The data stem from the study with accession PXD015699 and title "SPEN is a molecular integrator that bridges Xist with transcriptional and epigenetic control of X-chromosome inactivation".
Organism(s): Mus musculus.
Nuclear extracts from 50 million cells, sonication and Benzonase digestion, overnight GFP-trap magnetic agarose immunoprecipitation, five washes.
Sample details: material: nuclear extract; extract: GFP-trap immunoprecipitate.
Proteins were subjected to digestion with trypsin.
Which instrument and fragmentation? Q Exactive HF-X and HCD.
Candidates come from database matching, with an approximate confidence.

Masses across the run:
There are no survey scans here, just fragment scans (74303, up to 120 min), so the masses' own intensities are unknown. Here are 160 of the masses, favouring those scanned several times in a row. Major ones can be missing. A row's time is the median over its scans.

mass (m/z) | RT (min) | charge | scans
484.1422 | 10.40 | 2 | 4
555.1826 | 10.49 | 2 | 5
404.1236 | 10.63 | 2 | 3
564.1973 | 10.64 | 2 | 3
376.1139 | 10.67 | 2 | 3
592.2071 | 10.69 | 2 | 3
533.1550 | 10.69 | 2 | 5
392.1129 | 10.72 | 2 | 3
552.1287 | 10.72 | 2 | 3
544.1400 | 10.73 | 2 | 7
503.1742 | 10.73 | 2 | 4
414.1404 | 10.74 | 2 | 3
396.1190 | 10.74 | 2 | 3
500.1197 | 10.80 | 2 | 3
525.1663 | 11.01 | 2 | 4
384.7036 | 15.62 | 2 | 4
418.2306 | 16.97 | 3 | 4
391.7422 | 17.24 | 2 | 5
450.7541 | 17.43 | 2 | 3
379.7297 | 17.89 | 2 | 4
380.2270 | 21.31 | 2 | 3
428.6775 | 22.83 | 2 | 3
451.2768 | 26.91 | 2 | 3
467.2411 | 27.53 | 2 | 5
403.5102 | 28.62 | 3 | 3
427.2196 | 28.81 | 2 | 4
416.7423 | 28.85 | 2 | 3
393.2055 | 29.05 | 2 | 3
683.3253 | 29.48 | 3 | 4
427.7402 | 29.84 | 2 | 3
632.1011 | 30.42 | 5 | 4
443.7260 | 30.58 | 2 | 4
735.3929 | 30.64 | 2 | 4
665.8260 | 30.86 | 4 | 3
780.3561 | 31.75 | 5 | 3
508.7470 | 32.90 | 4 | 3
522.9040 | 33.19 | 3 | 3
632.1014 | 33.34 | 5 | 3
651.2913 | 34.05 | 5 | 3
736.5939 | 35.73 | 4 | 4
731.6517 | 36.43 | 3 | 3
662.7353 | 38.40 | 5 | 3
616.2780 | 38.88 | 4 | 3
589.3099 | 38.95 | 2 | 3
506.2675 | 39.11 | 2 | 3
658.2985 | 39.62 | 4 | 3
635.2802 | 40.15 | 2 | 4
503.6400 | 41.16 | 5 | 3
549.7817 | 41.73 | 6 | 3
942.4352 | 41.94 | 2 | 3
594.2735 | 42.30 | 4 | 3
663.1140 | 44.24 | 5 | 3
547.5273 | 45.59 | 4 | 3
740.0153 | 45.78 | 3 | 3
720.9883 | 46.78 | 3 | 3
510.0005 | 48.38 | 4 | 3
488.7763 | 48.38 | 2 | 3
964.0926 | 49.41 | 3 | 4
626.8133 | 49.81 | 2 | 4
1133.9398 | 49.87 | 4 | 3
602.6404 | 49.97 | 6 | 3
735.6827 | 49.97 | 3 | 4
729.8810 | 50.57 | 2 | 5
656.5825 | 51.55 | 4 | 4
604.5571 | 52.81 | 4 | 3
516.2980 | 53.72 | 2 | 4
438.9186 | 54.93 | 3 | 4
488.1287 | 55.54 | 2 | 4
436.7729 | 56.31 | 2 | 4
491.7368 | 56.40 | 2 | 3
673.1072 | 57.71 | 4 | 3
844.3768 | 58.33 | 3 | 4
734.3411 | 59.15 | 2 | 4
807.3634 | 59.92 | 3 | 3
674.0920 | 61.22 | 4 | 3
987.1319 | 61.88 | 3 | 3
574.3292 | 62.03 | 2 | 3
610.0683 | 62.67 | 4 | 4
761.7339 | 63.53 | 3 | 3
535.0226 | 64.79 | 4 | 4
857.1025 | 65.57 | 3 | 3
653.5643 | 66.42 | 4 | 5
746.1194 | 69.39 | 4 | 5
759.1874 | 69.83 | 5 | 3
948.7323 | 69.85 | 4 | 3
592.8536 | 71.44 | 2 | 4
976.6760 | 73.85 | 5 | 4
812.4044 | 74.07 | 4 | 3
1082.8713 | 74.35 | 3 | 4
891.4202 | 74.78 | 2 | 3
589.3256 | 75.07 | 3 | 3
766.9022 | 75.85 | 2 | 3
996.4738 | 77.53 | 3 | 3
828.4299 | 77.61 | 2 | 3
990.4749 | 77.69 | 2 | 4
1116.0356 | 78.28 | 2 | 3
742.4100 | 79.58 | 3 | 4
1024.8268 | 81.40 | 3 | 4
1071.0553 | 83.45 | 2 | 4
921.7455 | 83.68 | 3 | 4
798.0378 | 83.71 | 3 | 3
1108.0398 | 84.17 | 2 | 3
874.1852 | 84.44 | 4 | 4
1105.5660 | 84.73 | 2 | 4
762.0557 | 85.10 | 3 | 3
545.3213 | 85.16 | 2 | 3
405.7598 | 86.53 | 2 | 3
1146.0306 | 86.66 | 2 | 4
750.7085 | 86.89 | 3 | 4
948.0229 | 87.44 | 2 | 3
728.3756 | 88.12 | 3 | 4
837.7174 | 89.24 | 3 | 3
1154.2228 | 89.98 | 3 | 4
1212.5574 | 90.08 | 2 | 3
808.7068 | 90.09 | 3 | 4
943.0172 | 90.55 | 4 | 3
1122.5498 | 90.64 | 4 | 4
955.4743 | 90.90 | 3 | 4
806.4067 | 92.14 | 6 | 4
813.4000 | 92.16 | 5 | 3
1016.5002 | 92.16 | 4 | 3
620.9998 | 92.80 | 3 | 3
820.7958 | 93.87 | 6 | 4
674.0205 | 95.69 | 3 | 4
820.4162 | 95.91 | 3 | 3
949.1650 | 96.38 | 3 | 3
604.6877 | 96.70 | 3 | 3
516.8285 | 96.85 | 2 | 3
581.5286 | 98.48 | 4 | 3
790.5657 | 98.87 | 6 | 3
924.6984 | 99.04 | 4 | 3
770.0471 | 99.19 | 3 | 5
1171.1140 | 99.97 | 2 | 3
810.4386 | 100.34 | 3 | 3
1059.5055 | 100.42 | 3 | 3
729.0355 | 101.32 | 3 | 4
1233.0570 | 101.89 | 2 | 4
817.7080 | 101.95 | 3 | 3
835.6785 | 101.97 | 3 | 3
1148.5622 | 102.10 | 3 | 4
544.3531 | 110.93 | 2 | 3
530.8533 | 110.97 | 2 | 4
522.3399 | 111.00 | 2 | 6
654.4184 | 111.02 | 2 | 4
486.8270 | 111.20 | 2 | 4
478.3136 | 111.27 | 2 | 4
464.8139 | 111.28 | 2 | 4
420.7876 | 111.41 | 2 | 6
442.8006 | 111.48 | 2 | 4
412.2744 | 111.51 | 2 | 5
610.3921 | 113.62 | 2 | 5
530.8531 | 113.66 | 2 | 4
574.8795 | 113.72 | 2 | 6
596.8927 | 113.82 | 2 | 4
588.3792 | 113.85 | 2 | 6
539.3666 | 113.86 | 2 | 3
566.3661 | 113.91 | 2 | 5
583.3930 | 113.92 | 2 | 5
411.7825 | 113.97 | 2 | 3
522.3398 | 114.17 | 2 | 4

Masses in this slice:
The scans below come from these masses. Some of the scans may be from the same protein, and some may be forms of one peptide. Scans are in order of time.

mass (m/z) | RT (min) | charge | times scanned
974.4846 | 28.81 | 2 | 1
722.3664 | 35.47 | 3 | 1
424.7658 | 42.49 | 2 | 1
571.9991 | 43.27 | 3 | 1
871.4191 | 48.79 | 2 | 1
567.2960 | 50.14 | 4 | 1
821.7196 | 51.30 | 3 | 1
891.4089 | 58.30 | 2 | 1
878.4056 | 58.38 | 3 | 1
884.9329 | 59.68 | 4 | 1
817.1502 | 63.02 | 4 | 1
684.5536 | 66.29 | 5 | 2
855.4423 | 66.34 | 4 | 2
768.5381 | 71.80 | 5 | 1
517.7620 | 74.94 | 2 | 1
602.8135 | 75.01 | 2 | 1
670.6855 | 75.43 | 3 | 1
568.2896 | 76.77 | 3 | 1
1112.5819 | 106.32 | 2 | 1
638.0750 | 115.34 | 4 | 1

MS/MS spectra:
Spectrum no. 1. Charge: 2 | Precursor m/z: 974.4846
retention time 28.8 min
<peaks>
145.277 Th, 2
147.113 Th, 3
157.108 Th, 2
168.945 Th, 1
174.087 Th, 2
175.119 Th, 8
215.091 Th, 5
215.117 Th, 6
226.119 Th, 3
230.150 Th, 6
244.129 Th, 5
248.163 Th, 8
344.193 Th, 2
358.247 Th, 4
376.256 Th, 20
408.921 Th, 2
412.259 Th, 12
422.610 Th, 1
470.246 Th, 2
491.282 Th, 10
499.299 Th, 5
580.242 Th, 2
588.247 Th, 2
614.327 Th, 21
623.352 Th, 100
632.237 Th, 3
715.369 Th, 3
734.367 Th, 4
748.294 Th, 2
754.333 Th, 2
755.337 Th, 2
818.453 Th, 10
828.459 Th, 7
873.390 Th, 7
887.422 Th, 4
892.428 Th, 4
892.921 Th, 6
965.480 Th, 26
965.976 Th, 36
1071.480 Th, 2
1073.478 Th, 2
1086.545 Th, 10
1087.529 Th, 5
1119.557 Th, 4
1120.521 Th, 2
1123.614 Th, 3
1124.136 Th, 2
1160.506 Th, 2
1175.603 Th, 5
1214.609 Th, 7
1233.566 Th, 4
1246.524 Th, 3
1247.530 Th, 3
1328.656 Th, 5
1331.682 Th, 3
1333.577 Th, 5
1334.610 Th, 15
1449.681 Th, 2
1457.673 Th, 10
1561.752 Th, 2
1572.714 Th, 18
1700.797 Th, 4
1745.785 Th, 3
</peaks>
Annotation: [(147.113, "y1"), (248.163, "y2"), (376.256, "y3"), (491.282, "y4"), (734.367, "y6"), (1120.521, "y9"), (1449.681, "y12"), (499.299, "b4"), (614.327, "b5"), (715.369, "b6"), (828.459, "b7"), (1086.545, "b9"), (1214.609, "b10"), (1328.656, "b11"), (1457.673, "b12"), (1572.714, "b13"), (1700.797, "b14"), (230.150, "y2-H2O"), (358.247, "y3-H2O"), (887.422, "y15-H2O^2"), (470.246, "b8-H2O^2"), (892.428, "b15-H2O^2"), (892.921, "b15-NH3^2"), (965.480, "prec-H2O^2"), (965.976, "prec-NH3^2"), (244.129, "internal DK")]
Peptide candidates:
* RTIQDTLEEQNEDKTK - 0.99
From: DNA ligase 1 (Lig1, P37913)

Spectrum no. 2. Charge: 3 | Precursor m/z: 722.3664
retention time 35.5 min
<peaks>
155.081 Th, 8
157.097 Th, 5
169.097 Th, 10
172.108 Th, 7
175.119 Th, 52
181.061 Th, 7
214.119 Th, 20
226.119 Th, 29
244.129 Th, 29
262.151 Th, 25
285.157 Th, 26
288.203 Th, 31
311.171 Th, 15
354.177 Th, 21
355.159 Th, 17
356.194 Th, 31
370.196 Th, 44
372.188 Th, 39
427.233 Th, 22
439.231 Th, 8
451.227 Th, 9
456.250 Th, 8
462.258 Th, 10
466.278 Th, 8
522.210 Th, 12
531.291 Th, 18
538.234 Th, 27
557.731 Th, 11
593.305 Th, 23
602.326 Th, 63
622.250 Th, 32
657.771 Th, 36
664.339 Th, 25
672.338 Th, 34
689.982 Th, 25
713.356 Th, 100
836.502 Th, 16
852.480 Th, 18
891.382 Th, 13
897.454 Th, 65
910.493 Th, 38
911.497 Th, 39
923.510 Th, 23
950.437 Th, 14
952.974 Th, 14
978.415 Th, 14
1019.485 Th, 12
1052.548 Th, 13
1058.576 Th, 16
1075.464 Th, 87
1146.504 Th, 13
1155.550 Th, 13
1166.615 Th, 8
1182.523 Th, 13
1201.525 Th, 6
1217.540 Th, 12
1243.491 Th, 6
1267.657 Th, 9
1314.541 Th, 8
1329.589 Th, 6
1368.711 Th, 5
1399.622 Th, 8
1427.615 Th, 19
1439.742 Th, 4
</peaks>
Annotation: [(466.278, "y3"), (836.502, "y7"), (1166.615, "y10"), (1267.657, "y11"), (1368.711, "y12"), (1439.742, "y13"), (897.454, "y16^2"), (244.129, "b2"), (372.188, "b3"), (1201.525, "b11"), (1329.589, "b12"), (531.291, "y9-H2O^2"), (952.974, "y17-NH3^2"), (226.119, "b2-H2O"), (354.177, "b3-H2O"), (355.159, "b3-NH3"), (451.227, "b4-H2O")]
Peptide candidates:
* DKQPEQATTSN(deam)QVASLYRK - 0.80
* DKQPEQATTSNQ(deam)VASLYRK - 0.20
The site of the modification is ambiguous.
From: DNA ligase 1 (Lig1, P37913)

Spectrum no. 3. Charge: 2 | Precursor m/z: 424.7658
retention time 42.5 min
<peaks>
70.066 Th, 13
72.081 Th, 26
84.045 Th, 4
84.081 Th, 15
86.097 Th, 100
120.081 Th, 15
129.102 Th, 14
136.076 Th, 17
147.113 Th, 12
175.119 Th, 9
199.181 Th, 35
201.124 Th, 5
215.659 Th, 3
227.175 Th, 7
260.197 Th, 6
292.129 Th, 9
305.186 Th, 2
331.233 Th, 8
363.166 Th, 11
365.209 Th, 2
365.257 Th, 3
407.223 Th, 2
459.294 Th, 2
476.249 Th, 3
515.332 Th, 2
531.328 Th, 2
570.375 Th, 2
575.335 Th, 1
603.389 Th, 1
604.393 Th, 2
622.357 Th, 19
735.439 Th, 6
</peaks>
Annotation: [(147.113, "y1"), (260.197, "y2"), (331.233, "y3"), (459.294, "y4"), (622.357, "y5"), (735.439, "y6"), (227.175, "b2"), (129.102, "y1-H2O"), (199.181, "a2"), (292.129, "internal YQ"), (363.166, "internal YQA"), (476.249, "internal LYQA"), (84.045, "Q-NH3 immonium"), (84.081, "K-NH3 immonium"), (86.097, "L/I immonium"), (136.076, "Y immonium")]
Peptide candidates:
* LLYQALK - 0.99
From: Chromatin-remodeling ATPase INO80 (Ino80, Q6ZPV2)

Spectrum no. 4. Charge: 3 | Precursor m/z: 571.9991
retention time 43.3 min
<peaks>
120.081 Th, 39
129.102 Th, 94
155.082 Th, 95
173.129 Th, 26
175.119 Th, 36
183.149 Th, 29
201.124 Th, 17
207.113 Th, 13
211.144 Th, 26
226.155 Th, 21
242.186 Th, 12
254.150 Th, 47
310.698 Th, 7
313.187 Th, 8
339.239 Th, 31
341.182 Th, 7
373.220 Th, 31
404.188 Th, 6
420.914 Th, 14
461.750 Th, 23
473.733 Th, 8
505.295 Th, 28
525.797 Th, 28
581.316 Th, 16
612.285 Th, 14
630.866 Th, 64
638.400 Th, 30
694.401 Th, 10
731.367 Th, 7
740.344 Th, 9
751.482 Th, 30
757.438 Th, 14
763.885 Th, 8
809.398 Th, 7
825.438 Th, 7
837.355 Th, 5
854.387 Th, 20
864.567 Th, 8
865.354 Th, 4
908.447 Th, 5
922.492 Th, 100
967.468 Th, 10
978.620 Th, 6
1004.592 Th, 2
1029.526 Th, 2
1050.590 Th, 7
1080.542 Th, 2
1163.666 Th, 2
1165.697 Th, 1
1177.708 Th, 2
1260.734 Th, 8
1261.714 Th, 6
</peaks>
Annotation: [(175.119, "y1"), (373.220, "y3"), (581.316, "y5"), (694.401, "y6"), (825.438, "y7"), (922.492, "y8"), (461.750, "y8^2"), (1050.590, "y9"), (525.797, "y9^2"), (1163.666, "y10"), (1260.734, "y11"), (630.866, "y11^2"), (757.438, "y14^2"), (505.295, "y14^3"), (201.124, "b2"), (173.129, "a2"), (254.150, "internal PGV"), (339.239, "internal PLK"), (341.182, "internal SPGV")]
Peptide candidates:
* LSPGVPLKPMLAHPTR - 0.99
From: DNA ligase 1 (Lig1, P37913)

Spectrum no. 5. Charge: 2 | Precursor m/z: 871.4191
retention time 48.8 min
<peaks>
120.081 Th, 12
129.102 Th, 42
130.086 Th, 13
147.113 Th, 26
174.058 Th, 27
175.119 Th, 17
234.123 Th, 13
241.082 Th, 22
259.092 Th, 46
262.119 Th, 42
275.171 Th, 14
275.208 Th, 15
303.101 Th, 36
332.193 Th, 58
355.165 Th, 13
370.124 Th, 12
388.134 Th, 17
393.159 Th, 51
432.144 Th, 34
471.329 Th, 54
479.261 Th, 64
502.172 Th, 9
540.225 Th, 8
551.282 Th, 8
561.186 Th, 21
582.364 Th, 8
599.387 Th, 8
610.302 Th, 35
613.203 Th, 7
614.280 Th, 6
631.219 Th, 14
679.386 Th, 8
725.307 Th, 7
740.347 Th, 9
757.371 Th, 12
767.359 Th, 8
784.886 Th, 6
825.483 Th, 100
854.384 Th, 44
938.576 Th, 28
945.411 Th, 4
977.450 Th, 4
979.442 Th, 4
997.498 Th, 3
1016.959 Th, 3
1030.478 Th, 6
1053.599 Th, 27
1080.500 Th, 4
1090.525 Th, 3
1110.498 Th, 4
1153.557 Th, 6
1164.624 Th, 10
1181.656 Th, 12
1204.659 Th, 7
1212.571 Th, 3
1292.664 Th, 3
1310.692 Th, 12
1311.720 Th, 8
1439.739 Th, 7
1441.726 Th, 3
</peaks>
Annotation: [(147.113, "y1"), (275.208, "y2"), (471.329, "y4"), (599.387, "y5"), (825.483, "y7"), (1053.599, "y9"), (1181.656, "y10"), (1310.692, "y11"), (1439.739, "y12"), (784.886, "y13^2"), (174.058, "b1"), (303.101, "b2"), (432.144, "b3"), (561.186, "b4"), (129.102, "y1-H2O"), (130.086, "y1-NH3"), (582.364, "y5-NH3"), (1164.624, "y10-NH3"), (241.082, "internal EE-H2O"), (259.092, "internal EE"), (370.124, "internal EEE-H2O"), (388.134, "internal EEE"), (551.282, "internal PEQPV")]
Peptide candidates:
* (ac)-MEEEQDLPEQPVKK - 0.99
From: Eyes absent homolog (Eya3, Q6P4T3)

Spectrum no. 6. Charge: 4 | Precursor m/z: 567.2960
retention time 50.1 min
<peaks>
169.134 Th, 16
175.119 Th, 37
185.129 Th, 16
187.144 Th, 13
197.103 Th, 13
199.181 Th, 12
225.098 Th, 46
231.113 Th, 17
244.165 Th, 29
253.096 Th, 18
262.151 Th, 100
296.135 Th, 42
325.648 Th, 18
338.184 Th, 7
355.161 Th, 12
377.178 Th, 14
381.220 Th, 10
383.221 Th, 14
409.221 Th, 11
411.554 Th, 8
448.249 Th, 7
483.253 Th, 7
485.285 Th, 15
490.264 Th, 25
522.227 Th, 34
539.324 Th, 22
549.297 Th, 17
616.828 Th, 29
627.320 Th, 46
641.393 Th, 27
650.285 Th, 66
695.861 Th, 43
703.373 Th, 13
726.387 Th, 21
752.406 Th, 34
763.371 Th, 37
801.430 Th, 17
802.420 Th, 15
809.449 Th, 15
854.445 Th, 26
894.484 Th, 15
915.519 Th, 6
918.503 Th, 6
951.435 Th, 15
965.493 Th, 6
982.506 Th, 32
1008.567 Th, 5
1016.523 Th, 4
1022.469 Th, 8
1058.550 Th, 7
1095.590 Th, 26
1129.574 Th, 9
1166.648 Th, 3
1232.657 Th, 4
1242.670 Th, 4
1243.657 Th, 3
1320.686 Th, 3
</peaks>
Annotation: [(175.119, "y1"), (262.151, "y2"), (377.178, "y3"), (490.264, "y4"), (627.320, "y5"), (726.387, "y6"), (854.445, "y7"), (982.506, "y8"), (1095.590, "y9"), (1232.657, "y10"), (616.828, "y10^2"), (411.554, "y10^3"), (695.861, "y12^2"), (752.406, "y13^2"), (225.098, "b2"), (296.135, "b3"), (522.227, "b5"), (650.285, "b6"), (325.648, "b6^2"), (763.371, "b7"), (1016.523, "b10-H2O"), (197.103, "a2"), (185.129, "internal LA"), (338.184, "internal SHL"), (355.161, "internal PEQ"), (409.221, "internal LASH")]
Peptide candidates:
* HSAPEQLLASHLQQVHLDSR - 0.99
From: Protein Shroom4 (Shroom4, Q1W617)

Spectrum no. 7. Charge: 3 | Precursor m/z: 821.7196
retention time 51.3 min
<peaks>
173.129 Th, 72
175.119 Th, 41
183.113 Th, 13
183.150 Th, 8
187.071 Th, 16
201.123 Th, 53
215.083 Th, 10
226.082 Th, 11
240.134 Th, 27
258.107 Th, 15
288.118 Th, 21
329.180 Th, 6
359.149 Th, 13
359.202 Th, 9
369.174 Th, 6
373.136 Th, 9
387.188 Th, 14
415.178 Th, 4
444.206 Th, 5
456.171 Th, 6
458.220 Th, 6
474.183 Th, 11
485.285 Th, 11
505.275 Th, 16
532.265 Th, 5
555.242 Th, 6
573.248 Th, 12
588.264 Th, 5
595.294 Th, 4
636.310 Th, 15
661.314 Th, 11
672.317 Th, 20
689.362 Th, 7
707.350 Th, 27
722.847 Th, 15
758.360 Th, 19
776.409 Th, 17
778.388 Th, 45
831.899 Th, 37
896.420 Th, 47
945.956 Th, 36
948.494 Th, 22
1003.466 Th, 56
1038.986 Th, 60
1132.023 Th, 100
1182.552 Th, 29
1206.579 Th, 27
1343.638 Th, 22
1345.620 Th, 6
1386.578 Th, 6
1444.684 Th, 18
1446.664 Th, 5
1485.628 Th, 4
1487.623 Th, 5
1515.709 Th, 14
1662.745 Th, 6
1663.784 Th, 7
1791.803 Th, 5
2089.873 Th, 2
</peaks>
Annotation: [(175.119, "y1"), (505.275, "y4"), (636.310, "y5"), (707.350, "y6"), (778.388, "y7"), (948.494, "y9"), (1206.579, "y11"), (1343.638, "y12"), (1444.684, "y13"), (722.847, "y13^2"), (1515.709, "y14"), (758.360, "y14^2"), (831.899, "y15^2"), (896.420, "y16^2"), (945.956, "y17^2"), (1003.466, "y18^2"), (1038.986, "y19^2"), (1132.023, "y21^2"), (1182.552, "y22^2"), (201.123, "b2"), (387.188, "b4"), (458.220, "b5"), (573.248, "b6"), (672.317, "b7"), (183.113, "b2-H2O"), (240.134, "b3-H2O"), (369.174, "b4-H2O"), (555.242, "b6-H2O"), (173.129, "a2"), (187.071, "internal GE"), (258.107, "internal GEA"), (288.118, "internal TGE"), (373.136, "internal GEAD")]
Peptide candidates:
* VTGEADVEFATHEEAVAAMSKDR - 0.99
From: Heterogeneous nuclear ribonucleoprotein F (Hnrnpf, Q9Z2X1)

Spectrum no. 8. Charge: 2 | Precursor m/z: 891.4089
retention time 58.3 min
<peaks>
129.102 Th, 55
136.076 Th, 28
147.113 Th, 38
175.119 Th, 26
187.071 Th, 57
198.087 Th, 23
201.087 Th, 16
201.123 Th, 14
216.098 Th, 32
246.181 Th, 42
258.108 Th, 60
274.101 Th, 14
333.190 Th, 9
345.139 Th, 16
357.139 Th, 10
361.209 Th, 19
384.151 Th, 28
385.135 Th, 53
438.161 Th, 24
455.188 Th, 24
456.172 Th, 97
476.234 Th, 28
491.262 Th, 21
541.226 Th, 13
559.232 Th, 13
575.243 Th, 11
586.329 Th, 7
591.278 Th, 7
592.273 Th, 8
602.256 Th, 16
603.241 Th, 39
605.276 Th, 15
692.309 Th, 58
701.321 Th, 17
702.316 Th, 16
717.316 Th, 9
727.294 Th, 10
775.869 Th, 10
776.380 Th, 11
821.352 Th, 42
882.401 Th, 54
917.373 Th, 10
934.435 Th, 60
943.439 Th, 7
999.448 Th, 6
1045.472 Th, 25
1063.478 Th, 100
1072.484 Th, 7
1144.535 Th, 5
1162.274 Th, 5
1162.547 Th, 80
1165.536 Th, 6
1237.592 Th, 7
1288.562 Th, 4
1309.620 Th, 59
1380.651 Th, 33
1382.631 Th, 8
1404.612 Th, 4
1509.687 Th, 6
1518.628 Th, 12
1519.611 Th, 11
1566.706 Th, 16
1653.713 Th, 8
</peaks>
Annotation: [(147.113, "y1"), (246.181, "y2"), (361.209, "y3"), (476.234, "y4"), (605.276, "y5"), (692.309, "y6"), (821.352, "y7"), (934.435, "y8"), (1063.478, "y9"), (1162.547, "y10"), (1309.620, "y11"), (1380.651, "y12"), (1509.687, "y13"), (1566.706, "y14"), (216.098, "b2"), (129.102, "y1-H2O"), (1045.472, "y9-H2O"), (1144.535, "y10-H2O"), (198.087, "b2-H2O"), (384.151, "b4-H2O"), (385.135, "b4-NH3"), (455.188, "b5-H2O"), (456.172, "b5-NH3"), (602.256, "b6-H2O"), (603.241, "b6-NH3"), (701.321, "b7-H2O"), (702.316, "b7-NH3"), (1072.484, "b10-H2O"), (1288.562, "b12-H2O"), (1518.628, "b14-H2O"), (1519.611, "b14-NH3"), (882.401, "prec-H2O^2"), (187.071, "internal GE"), (201.087, "internal EA"), (258.108, "internal GEA"), (274.101, "internal SGE"), (345.139, "internal SGEA")]
Peptide candidates:
* QSGEAFVELESEDDVK - 0.99
From: Heterogeneous nuclear ribonucleoprotein F (Hnrnpf, Q9Z2X1)

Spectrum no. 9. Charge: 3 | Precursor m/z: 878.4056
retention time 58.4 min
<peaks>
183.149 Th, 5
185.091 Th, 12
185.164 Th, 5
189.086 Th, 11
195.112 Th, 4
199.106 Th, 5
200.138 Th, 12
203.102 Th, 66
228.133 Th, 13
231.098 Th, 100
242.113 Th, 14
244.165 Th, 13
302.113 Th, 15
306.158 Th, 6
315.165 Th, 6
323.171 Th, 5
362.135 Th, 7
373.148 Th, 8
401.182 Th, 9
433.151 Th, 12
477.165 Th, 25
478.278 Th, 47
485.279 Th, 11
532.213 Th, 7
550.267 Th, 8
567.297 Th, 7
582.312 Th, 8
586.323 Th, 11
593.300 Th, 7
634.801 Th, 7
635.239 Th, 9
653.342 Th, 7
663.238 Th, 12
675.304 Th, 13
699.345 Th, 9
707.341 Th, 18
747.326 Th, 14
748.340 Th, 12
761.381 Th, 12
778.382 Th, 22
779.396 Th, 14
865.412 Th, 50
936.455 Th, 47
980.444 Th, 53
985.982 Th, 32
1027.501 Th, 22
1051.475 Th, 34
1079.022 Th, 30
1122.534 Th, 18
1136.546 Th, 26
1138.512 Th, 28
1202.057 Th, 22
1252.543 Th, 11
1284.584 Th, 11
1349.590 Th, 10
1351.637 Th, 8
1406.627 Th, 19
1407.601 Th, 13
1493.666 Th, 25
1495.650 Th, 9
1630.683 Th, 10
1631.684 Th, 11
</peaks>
Annotation: [(478.278, "y4"), (593.300, "y5"), (707.341, "y6"), (778.382, "y7"), (865.412, "y8"), (980.444, "y9"), (1051.475, "y10"), (1138.512, "y11"), (1252.543, "y12"), (1349.590, "y13"), (675.304, "y13^2"), (1406.627, "y14"), (1493.666, "y15"), (747.326, "y15^2"), (1630.683, "y16"), (936.455, "y18^2"), (985.982, "y19^2"), (1079.022, "y20^2"), (1136.546, "y21^2"), (1202.057, "y22^2"), (231.098, "b2"), (362.135, "b3"), (477.165, "b4"), (663.238, "b5"), (1284.584, "b11"), (748.340, "b13^2"), (1122.534, "b9-H2O"), (203.102, "a2"), (242.113, "internal SGP"), (302.113, "internal DW"), (401.182, "internal DWV"), (433.151, "internal MDW"), (1631.684, "y16+i")]
Peptide candidates:
* TEMDWVLKHSGPNSADSANDGFVR - 0.99
From: Heterogeneous nuclear ribonucleoprotein F (Hnrnpf, Q9Z2X1)

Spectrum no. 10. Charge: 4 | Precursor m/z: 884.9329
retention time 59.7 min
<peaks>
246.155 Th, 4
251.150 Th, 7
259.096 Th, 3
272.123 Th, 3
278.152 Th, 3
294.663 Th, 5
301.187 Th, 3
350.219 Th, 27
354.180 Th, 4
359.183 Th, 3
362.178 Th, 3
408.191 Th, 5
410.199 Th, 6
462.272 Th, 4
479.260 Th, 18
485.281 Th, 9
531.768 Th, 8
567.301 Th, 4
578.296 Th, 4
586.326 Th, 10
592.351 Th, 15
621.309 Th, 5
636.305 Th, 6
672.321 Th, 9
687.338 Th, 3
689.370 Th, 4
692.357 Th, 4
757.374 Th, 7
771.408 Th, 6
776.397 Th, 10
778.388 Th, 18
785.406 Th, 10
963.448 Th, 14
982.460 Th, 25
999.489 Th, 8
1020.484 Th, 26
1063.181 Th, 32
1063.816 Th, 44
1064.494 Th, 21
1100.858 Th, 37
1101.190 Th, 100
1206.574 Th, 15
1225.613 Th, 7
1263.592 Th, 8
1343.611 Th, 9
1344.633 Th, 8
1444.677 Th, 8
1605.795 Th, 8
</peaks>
Against scan 7, this peptide measures about 1073.57 Da heavier. Shared peaks include that scan's y5, y7, y11, y12 and y13.
Annotation: [(636.305, "y5"), (354.180, "y6^2"), (778.388, "y7"), (1206.574, "y11"), (1343.611, "y12"), (672.321, "y12^2"), (1444.677, "y13"), (963.448, "y27^3"), (982.460, "y28^3"), (1063.181, "y30^3"), (1100.858, "y31^3"), (350.219, "b3"), (479.260, "b4"), (592.351, "b5"), (1101.190, "y31^3+i")]
Peptide candidates:
* VHIEIGPDGRVTGEADVEFATHEEAVAAMSKDR - 0.90
From: Heterogeneous nuclear ribonucleoprotein F (Hnrnpf, Q9Z2X1)

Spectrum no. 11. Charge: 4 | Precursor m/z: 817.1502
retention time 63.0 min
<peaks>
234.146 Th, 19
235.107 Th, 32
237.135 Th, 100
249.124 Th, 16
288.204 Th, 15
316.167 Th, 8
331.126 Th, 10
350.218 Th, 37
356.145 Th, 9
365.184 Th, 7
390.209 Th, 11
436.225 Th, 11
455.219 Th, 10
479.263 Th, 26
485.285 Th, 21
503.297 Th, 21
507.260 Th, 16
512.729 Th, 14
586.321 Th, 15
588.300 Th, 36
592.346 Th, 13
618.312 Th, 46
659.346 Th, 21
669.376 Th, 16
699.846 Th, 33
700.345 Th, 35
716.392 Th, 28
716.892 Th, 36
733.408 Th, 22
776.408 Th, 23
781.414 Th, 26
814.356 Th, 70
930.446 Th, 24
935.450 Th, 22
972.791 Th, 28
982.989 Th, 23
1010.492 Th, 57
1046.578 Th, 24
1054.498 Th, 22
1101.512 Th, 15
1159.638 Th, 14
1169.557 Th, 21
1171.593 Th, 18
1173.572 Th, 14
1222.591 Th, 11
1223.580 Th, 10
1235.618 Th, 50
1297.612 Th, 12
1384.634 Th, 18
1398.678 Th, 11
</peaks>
Compared with scan 10, the neutral mass is about 271.13 Da lighter. The peaks in common include that scan's b3, b4 and b5. Shifted by that mass, divided by the ion's charge: scan 10's y5 to 365.184 (y3 here), y7 to 507.260 (y5 here), y11 to 935.450 (y9 here), y13 to 1173.572 (y11 here), y30^3 to 972.791 (y28^3 here).
Annotation: [(234.146, "y2"), (365.184, "y3"), (436.225, "y4"), (507.260, "y5"), (935.450, "y9"), (1173.572, "y11"), (972.791, "y28^3"), (1010.492, "y29^3"), (237.135, "b2"), (350.218, "b3"), (479.263, "b4"), (592.346, "b5"), (659.346, "y7-H2O"), (1054.498, "y10-H2O")]
Peptide candidates:
* VHIEIGPDGRVTGEADVEFATHEEAVAAMSK - 0.90
From: Heterogeneous nuclear ribonucleoprotein F (Hnrnpf, Q9Z2X1)

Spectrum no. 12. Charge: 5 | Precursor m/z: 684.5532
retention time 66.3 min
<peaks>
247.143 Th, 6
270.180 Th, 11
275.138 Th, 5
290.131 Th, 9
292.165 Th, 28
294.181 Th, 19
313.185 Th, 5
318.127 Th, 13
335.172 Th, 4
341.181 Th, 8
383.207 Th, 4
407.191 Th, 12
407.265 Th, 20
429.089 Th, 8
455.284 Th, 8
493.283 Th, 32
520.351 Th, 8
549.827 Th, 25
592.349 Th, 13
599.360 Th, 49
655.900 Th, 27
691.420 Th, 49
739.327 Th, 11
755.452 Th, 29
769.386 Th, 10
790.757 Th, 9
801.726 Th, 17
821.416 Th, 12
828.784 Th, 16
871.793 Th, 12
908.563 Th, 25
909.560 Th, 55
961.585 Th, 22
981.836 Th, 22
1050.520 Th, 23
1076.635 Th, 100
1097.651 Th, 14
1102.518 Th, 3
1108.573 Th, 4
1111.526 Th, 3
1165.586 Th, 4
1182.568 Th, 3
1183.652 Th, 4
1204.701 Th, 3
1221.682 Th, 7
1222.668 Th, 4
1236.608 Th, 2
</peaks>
Annotation: [(493.283, "y8^2"), (549.827, "y9^2"), (599.360, "y10^2"), (655.900, "y11^2"), (691.420, "y12^2"), (755.452, "y13^2"), (790.757, "y20^3"), (981.836, "y25^3"), (1111.526, "b20^2"), (1102.518, "b20-H2O^2"), (313.185, "internal LQA")]
Peptide candidates:
* LGTGFSDEELEEHHQSLQALVLPTPRPYVR - 0.90
From: DNA ligase 1 (Lig1, P37913)
Likely co-fragmented peptide: YKDTNLLILFK [z=2] - b2 292.165, y2 294.181, b3 407.191, y3 407.265, y4 520.351, y9 1076.635, b10 1221.682

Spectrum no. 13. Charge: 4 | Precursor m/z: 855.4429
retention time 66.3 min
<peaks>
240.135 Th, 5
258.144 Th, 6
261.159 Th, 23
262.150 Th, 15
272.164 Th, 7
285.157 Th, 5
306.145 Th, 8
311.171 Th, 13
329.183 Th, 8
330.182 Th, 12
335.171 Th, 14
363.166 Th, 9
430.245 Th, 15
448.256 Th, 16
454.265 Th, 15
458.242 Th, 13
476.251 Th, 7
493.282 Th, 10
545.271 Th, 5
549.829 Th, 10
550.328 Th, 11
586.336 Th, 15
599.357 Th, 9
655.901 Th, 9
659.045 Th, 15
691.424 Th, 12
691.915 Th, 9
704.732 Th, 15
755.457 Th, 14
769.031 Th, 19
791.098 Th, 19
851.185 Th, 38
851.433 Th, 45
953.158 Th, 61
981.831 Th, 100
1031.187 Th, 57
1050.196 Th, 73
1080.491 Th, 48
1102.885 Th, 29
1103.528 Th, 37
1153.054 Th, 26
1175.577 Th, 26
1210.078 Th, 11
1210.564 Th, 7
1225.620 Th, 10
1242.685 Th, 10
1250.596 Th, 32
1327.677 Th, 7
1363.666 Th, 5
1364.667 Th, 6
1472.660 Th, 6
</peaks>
The same neutral mass as scan 12, in a different charge state and at about the same time. Shared peaks include scan 12's y8^2, y9^2, y10^2, y11^2, y12^2, y13^2 and y25^3.
Annotation: [(493.282, "y8^2"), (549.829, "y9^2"), (599.357, "y10^2"), (655.901, "y11^2"), (691.424, "y12^2"), (755.457, "y13^2"), (659.045, "y17^3"), (704.732, "y18^3"), (981.831, "y25^3"), (272.164, "b3"), (329.183, "b4"), (476.251, "b5"), (311.171, "b4-H2O"), (458.242, "b5-H2O"), (545.271, "b6-H2O"), (448.256, "a5"), (851.185, "prec-NH3^4"), (306.145, "internal TGF"), (363.166, "internal GTGF"), (550.328, "y9^2+i"), (851.433, "prec-NH3^4+i")]
Peptide candidates:
* LGTGFSDEELEEHHQSLQALVLPTPRPYVR - 0.90
From: DNA ligase 1 (Lig1, P37913)

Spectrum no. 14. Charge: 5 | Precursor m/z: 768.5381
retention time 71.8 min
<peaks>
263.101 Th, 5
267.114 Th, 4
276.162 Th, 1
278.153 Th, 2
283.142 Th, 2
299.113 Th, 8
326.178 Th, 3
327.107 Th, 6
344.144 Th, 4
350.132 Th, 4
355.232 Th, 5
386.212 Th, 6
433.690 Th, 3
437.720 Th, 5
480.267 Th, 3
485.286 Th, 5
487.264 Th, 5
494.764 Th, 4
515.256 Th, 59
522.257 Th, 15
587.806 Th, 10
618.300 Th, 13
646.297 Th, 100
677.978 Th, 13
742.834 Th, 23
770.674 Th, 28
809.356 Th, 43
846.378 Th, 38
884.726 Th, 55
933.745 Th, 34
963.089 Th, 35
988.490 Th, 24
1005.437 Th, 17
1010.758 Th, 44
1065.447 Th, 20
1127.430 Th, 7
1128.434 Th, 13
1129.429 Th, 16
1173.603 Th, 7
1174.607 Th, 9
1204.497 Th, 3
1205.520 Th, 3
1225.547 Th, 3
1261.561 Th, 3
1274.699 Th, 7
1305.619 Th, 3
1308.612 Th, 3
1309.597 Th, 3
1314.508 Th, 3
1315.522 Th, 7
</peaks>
Annotation: none made
Peptide candidates: no peptide assigned

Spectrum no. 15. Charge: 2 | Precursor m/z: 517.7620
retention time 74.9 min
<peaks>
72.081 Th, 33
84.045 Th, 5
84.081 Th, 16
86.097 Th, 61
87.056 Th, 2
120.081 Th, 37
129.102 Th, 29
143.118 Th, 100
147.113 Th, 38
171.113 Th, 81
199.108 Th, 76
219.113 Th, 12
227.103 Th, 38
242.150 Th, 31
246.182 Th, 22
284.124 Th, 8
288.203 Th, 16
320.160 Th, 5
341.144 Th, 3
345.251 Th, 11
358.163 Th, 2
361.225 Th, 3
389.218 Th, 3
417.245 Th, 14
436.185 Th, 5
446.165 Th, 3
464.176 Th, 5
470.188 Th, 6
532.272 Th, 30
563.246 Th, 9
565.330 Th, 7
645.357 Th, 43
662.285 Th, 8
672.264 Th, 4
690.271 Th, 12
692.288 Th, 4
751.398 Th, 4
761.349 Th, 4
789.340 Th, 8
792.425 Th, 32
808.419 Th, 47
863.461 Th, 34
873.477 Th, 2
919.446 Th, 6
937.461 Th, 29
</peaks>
Annotation: [(147.113, "y1"), (246.182, "y2"), (345.251, "y3"), (565.330, "y5"), (751.398, "y7"), (808.419, "y8"), (937.461, "y9"), (227.103, "b2"), (284.124, "b3"), (341.144, "b4"), (470.188, "b5"), (690.271, "b7"), (789.340, "b8"), (129.102, "y1-H2O"), (919.446, "y9-H2O"), (672.264, "b7-H2O"), (199.108, "a2"), (761.349, "a8"), (320.160, "internal GYV"), (72.081, "V immonium"), (84.045, "E-H2O immonium"), (84.081, "K-NH3 immonium")]
Peptide candidates:
* PEGGEGYVVK - 0.99
From: Heterogeneous nuclear ribonucleoprotein F (Hnrnpf, Q9Z2X1)

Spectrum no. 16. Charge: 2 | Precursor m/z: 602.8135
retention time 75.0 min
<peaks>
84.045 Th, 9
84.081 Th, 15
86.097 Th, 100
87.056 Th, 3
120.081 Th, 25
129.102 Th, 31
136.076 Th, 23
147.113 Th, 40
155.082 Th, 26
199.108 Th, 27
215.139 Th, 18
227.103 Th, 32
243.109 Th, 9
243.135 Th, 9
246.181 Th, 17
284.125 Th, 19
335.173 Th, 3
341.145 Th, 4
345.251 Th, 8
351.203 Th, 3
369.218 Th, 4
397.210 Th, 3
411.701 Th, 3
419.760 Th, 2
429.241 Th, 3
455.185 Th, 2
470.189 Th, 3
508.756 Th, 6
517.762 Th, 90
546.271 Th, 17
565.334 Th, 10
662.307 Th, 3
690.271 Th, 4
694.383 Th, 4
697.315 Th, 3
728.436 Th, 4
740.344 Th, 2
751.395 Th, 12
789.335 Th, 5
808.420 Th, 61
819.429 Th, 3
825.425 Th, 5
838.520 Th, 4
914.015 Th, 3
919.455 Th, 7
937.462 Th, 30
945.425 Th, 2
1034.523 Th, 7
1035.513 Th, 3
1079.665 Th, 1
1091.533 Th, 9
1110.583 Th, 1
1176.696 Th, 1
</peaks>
Compared with scan 15, this peptide measures about 170.10 Da heavier. Recurring here: scan 15's y1, y2, y3, y5, y7, y8 and y9. Shifted by that mass: that scan's b2 to 397.210 (b4 here).
Annotation: [(147.113, "y1"), (246.181, "y2"), (345.251, "y3"), (565.334, "y5"), (694.383, "y6"), (751.395, "y7"), (808.420, "y8"), (937.462, "y9"), (1034.523, "y10"), (517.762, "y10^2"), (1091.533, "y11"), (546.271, "y11^2"), (397.210, "b4"), (697.315, "b8"), (129.102, "y1-H2O"), (919.455, "y9-H2O"), (508.756, "y10-H2O^2"), (155.082, "internal GP"), (199.108, "internal PE-CO"), (227.103, "internal PE"), (284.125, "internal GPE"), (341.145, "internal GPEG"), (470.189, "internal PEGGE"), (84.045, "E-H2O immonium"), (84.081, "K-NH3 immonium"), (86.097, "L/I immonium"), (136.076, "Y immonium")]
Peptide candidates:
* LGPEGGEGYVVK - 0.99
From: Heterogeneous nuclear ribonucleoprotein F (Hnrnpf, Q9Z2X1)

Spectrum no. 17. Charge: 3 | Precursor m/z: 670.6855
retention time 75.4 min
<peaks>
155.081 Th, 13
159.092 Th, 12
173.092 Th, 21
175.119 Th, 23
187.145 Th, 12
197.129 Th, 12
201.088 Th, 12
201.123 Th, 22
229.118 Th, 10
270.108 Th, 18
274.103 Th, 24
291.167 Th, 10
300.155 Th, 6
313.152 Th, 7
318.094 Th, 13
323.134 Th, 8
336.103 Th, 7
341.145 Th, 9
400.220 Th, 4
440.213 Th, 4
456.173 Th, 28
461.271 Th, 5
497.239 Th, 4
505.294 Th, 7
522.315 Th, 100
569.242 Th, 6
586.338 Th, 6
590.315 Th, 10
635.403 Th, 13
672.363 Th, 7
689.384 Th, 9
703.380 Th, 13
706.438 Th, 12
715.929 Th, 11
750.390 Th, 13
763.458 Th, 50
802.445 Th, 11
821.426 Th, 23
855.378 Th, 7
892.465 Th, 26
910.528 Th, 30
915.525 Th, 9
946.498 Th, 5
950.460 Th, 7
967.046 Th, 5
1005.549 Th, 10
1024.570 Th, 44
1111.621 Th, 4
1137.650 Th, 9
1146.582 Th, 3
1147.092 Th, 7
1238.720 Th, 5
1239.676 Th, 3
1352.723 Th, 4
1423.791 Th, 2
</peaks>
Annotation: [(175.119, "y1"), (522.315, "y4"), (635.403, "y5"), (706.438, "y6"), (763.458, "y7"), (910.528, "y8"), (1024.570, "y9"), (1137.650, "y10"), (1238.720, "y11"), (1423.791, "y13"), (201.088, "b2"), (505.294, "y4-NH3"), (703.380, "y13-H2O^2"), (270.108, "b3-H2O"), (341.145, "b4-H2O"), (456.173, "b5-H2O"), (855.378, "b9-H2O"), (173.092, "a2"), (201.123, "internal DL-CO"), (229.118, "internal DL"), (274.103, "internal SAD"), (300.155, "internal ADL"), (400.220, "internal LANT")]
Peptide candidates:
* EASADLANTLNFGAIPHLR - 0.99
From: Protein Shroom4 (Shroom4, Q1W617)

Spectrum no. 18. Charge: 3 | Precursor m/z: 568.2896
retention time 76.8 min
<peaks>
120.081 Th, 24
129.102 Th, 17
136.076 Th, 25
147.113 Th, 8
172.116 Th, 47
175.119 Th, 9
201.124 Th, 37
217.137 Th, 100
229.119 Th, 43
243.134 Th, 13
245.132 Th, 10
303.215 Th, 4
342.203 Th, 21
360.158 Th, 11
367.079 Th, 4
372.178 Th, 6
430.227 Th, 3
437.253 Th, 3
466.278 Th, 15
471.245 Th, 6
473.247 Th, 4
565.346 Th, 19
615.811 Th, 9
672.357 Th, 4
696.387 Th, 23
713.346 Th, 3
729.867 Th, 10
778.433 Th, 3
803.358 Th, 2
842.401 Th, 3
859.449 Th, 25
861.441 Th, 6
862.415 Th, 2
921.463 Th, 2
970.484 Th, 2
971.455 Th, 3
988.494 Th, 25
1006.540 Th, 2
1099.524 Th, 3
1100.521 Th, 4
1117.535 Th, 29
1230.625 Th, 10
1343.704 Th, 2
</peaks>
Annotation: [(147.113, "y1"), (303.215, "y2"), (466.278, "y3"), (565.346, "y4"), (696.387, "y5"), (859.449, "y6"), (430.227, "y6^2"), (988.494, "y7"), (1117.535, "y8"), (1230.625, "y9"), (615.811, "y9^2"), (1343.704, "y10"), (672.357, "y10^2"), (729.867, "y11^2"), (245.132, "b2"), (360.158, "b3"), (473.247, "b4"), (129.102, "y1-H2O"), (970.484, "y7-H2O"), (1099.524, "y8-H2O"), (217.137, "a2"), (201.124, "internal ID-CO"), (229.119, "internal ID"), (243.134, "internal LE"), (342.203, "internal IDL"), (372.178, "internal LEE"), (471.245, "internal DLLE"), (136.076, "Y immonium"), (1100.521, "y8-H2O+i")]
Peptide candidates:
* MIDLLEEYMVYRK - 0.99
From: Chromatin-remodeling ATPase INO80 (Ino80, Q6ZPV2)

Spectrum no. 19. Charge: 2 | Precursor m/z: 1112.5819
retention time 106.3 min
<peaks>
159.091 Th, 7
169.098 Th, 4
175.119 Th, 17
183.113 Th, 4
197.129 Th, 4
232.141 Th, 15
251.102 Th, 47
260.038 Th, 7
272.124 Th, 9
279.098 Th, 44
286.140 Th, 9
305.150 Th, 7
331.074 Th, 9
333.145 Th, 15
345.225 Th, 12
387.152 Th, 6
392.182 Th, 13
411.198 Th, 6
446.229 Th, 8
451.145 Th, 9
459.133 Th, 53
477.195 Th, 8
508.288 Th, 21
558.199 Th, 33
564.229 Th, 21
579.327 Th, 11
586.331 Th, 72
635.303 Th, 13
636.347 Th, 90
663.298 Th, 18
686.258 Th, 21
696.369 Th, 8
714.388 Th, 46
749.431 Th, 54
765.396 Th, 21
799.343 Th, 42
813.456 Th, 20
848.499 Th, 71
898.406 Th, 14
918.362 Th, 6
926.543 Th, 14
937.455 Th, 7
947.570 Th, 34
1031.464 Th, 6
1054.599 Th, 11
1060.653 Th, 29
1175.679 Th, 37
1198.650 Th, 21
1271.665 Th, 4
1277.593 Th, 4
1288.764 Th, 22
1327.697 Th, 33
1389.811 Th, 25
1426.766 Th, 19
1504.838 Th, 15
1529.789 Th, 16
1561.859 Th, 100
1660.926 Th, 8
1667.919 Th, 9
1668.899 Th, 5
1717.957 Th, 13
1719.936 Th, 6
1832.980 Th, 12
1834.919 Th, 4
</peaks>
Annotation: [(175.119, "y1"), (232.141, "y2"), (345.225, "y3"), (508.288, "y4"), (579.327, "y5"), (636.347, "y6"), (749.431, "y7"), (848.499, "y8"), (947.570, "y9"), (1060.653, "y10"), (1175.679, "y11"), (1288.764, "y12"), (1389.811, "y13"), (1504.838, "y14"), (1561.859, "y15"), (1660.926, "y16"), (1717.957, "y17"), (1832.980, "y18"), (279.098, "b2"), (392.182, "b3"), (564.229, "b5"), (663.298, "b6"), (1277.593, "b12"), (1031.464, "b10-H2O"), (251.102, "a2"), (635.303, "a6"), (272.124, "internal DGV"), (286.140, "internal LDG")]
Peptide candidates:
* DYLDGVGDTLDLVVIGAYLGR - 0.99
From: DNA ligase 1 (Lig1, P37913)

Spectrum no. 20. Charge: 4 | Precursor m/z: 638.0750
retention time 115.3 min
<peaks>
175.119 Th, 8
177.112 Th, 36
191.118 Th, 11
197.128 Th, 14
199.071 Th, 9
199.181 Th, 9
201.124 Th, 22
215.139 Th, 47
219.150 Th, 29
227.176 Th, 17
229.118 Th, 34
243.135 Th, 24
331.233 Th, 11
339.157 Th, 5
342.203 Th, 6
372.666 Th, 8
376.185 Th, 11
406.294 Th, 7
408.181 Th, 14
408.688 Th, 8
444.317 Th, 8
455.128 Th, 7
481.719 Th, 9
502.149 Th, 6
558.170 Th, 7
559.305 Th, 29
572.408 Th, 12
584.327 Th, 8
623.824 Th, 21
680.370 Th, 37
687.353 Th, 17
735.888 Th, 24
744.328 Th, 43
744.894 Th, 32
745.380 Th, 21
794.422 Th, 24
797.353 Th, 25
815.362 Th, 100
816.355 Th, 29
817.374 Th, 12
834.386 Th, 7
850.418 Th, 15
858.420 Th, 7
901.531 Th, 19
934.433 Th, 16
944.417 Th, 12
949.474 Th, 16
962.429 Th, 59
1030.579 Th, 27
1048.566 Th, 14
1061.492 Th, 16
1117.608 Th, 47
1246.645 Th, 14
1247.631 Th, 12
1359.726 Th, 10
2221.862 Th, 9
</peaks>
Annotation: [(331.233, "y3"), (444.317, "y4"), (572.408, "y5"), (901.531, "y8"), (1030.579, "y9"), (1117.608, "y10"), (559.305, "y10^2"), (1246.645, "y11"), (623.824, "y11^2"), (1359.726, "y12"), (680.370, "y12^2"), (744.894, "y13^2"), (794.422, "y14^2"), (744.328, "b7"), (372.666, "b7^2"), (815.362, "b8"), (408.181, "b8^2"), (962.429, "b9"), (481.719, "b9^2"), (1061.492, "b10"), (735.888, "y13-H2O^2"), (797.353, "b8-H2O"), (944.417, "b9-H2O"), (816.355, "b15-NH3^2"), (934.433, "a9"), (201.124, "internal VE-CO"), (215.139, "internal EL-CO"), (229.118, "internal VE"), (243.135, "internal EL"), (342.203, "internal VEL"), (376.185, "internal FVE")]
Peptide candidates:
* EGRQSGEAFVELESEDDVKLALK - 0.99
From: Heterogeneous nuclear ribonucleoprotein F (Hnrnpf, Q9Z2X1)

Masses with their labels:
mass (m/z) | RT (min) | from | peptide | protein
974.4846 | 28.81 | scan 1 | RTIQDTLEEQNEDKTK | Lig1
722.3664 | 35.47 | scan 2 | DKQPEQATTSN(deam)QVASLYRK (site uncertain) | Lig1
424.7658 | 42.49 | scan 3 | LLYQALK | Ino80
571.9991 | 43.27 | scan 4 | LSPGVPLKPMLAHPTR | Lig1
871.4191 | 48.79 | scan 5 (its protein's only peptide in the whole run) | (ac)-MEEEQDLPEQPVKK | Eya3 (rests on one peptide)
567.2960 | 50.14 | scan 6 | HSAPEQLLASHLQQVHLDSR | Shroom4
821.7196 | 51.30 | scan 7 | VTGEADVEFATHEEAVAAMSKDR | Hnrnpf
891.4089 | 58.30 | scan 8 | QSGEAFVELESEDDVK | Hnrnpf
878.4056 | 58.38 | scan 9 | TEMDWVLKHSGPNSADSANDGFVR | Hnrnpf
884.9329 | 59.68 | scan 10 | VHIEIGPDGRVTGEADVEFATHEEAVAAMSKDR | Hnrnpf
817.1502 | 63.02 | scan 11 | VHIEIGPDGRVTGEADVEFATHEEAVAAMSK | Hnrnpf
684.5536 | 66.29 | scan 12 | LGTGFSDEELEEHHQSLQALVLPTPRPYVR | Lig1
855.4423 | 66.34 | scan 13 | LGTGFSDEELEEHHQSLQALVLPTPRPYVR | Lig1
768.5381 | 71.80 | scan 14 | unknown | -
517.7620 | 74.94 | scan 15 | PEGGEGYVVK | Hnrnpf
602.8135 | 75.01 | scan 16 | LGPEGGEGYVVK | Hnrnpf
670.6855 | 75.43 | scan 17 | EASADLANTLNFGAIPHLR | Shroom4
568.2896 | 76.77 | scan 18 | MIDLLEEYMVYRK | Ino80
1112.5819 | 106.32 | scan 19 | DYLDGVGDTLDLVVIGAYLGR | Lig1
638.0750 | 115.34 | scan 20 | EGRQSGEAFVELESEDDVKLALK | Hnrnpf

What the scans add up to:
- Scans 1, 2, 4, 12, 13 and 19: 5 peptides of DNA ligase 1 (Lig1, P37913). These scans cover residues 131-146, 532-547, 746-766, 794-823 and 879-897 of its 916 residues.
- Scans 3 and 18: 2 peptides of Chromatin-remodeling ATPase INO80 (Ino80, Q6ZPV2). These scans cover residues 775-781 and 1132-1144 of its 1559 residues.
- Scans 6 and 17: 2 peptides of Protein Shroom4 (Shroom4, Q1W617). These scans cover residues 386-404 and 411-430 of its 1475 residues.
- Scans 7, 8, 9, 10, 11, 15, 16 and 20: 8 peptides of Heterogeneous nuclear ribonucleoprotein F (Hnrnpf, Q9Z2X1). These scans cover residues 3-14, 50-72, 91-114 and 317-349 of its 415 residues.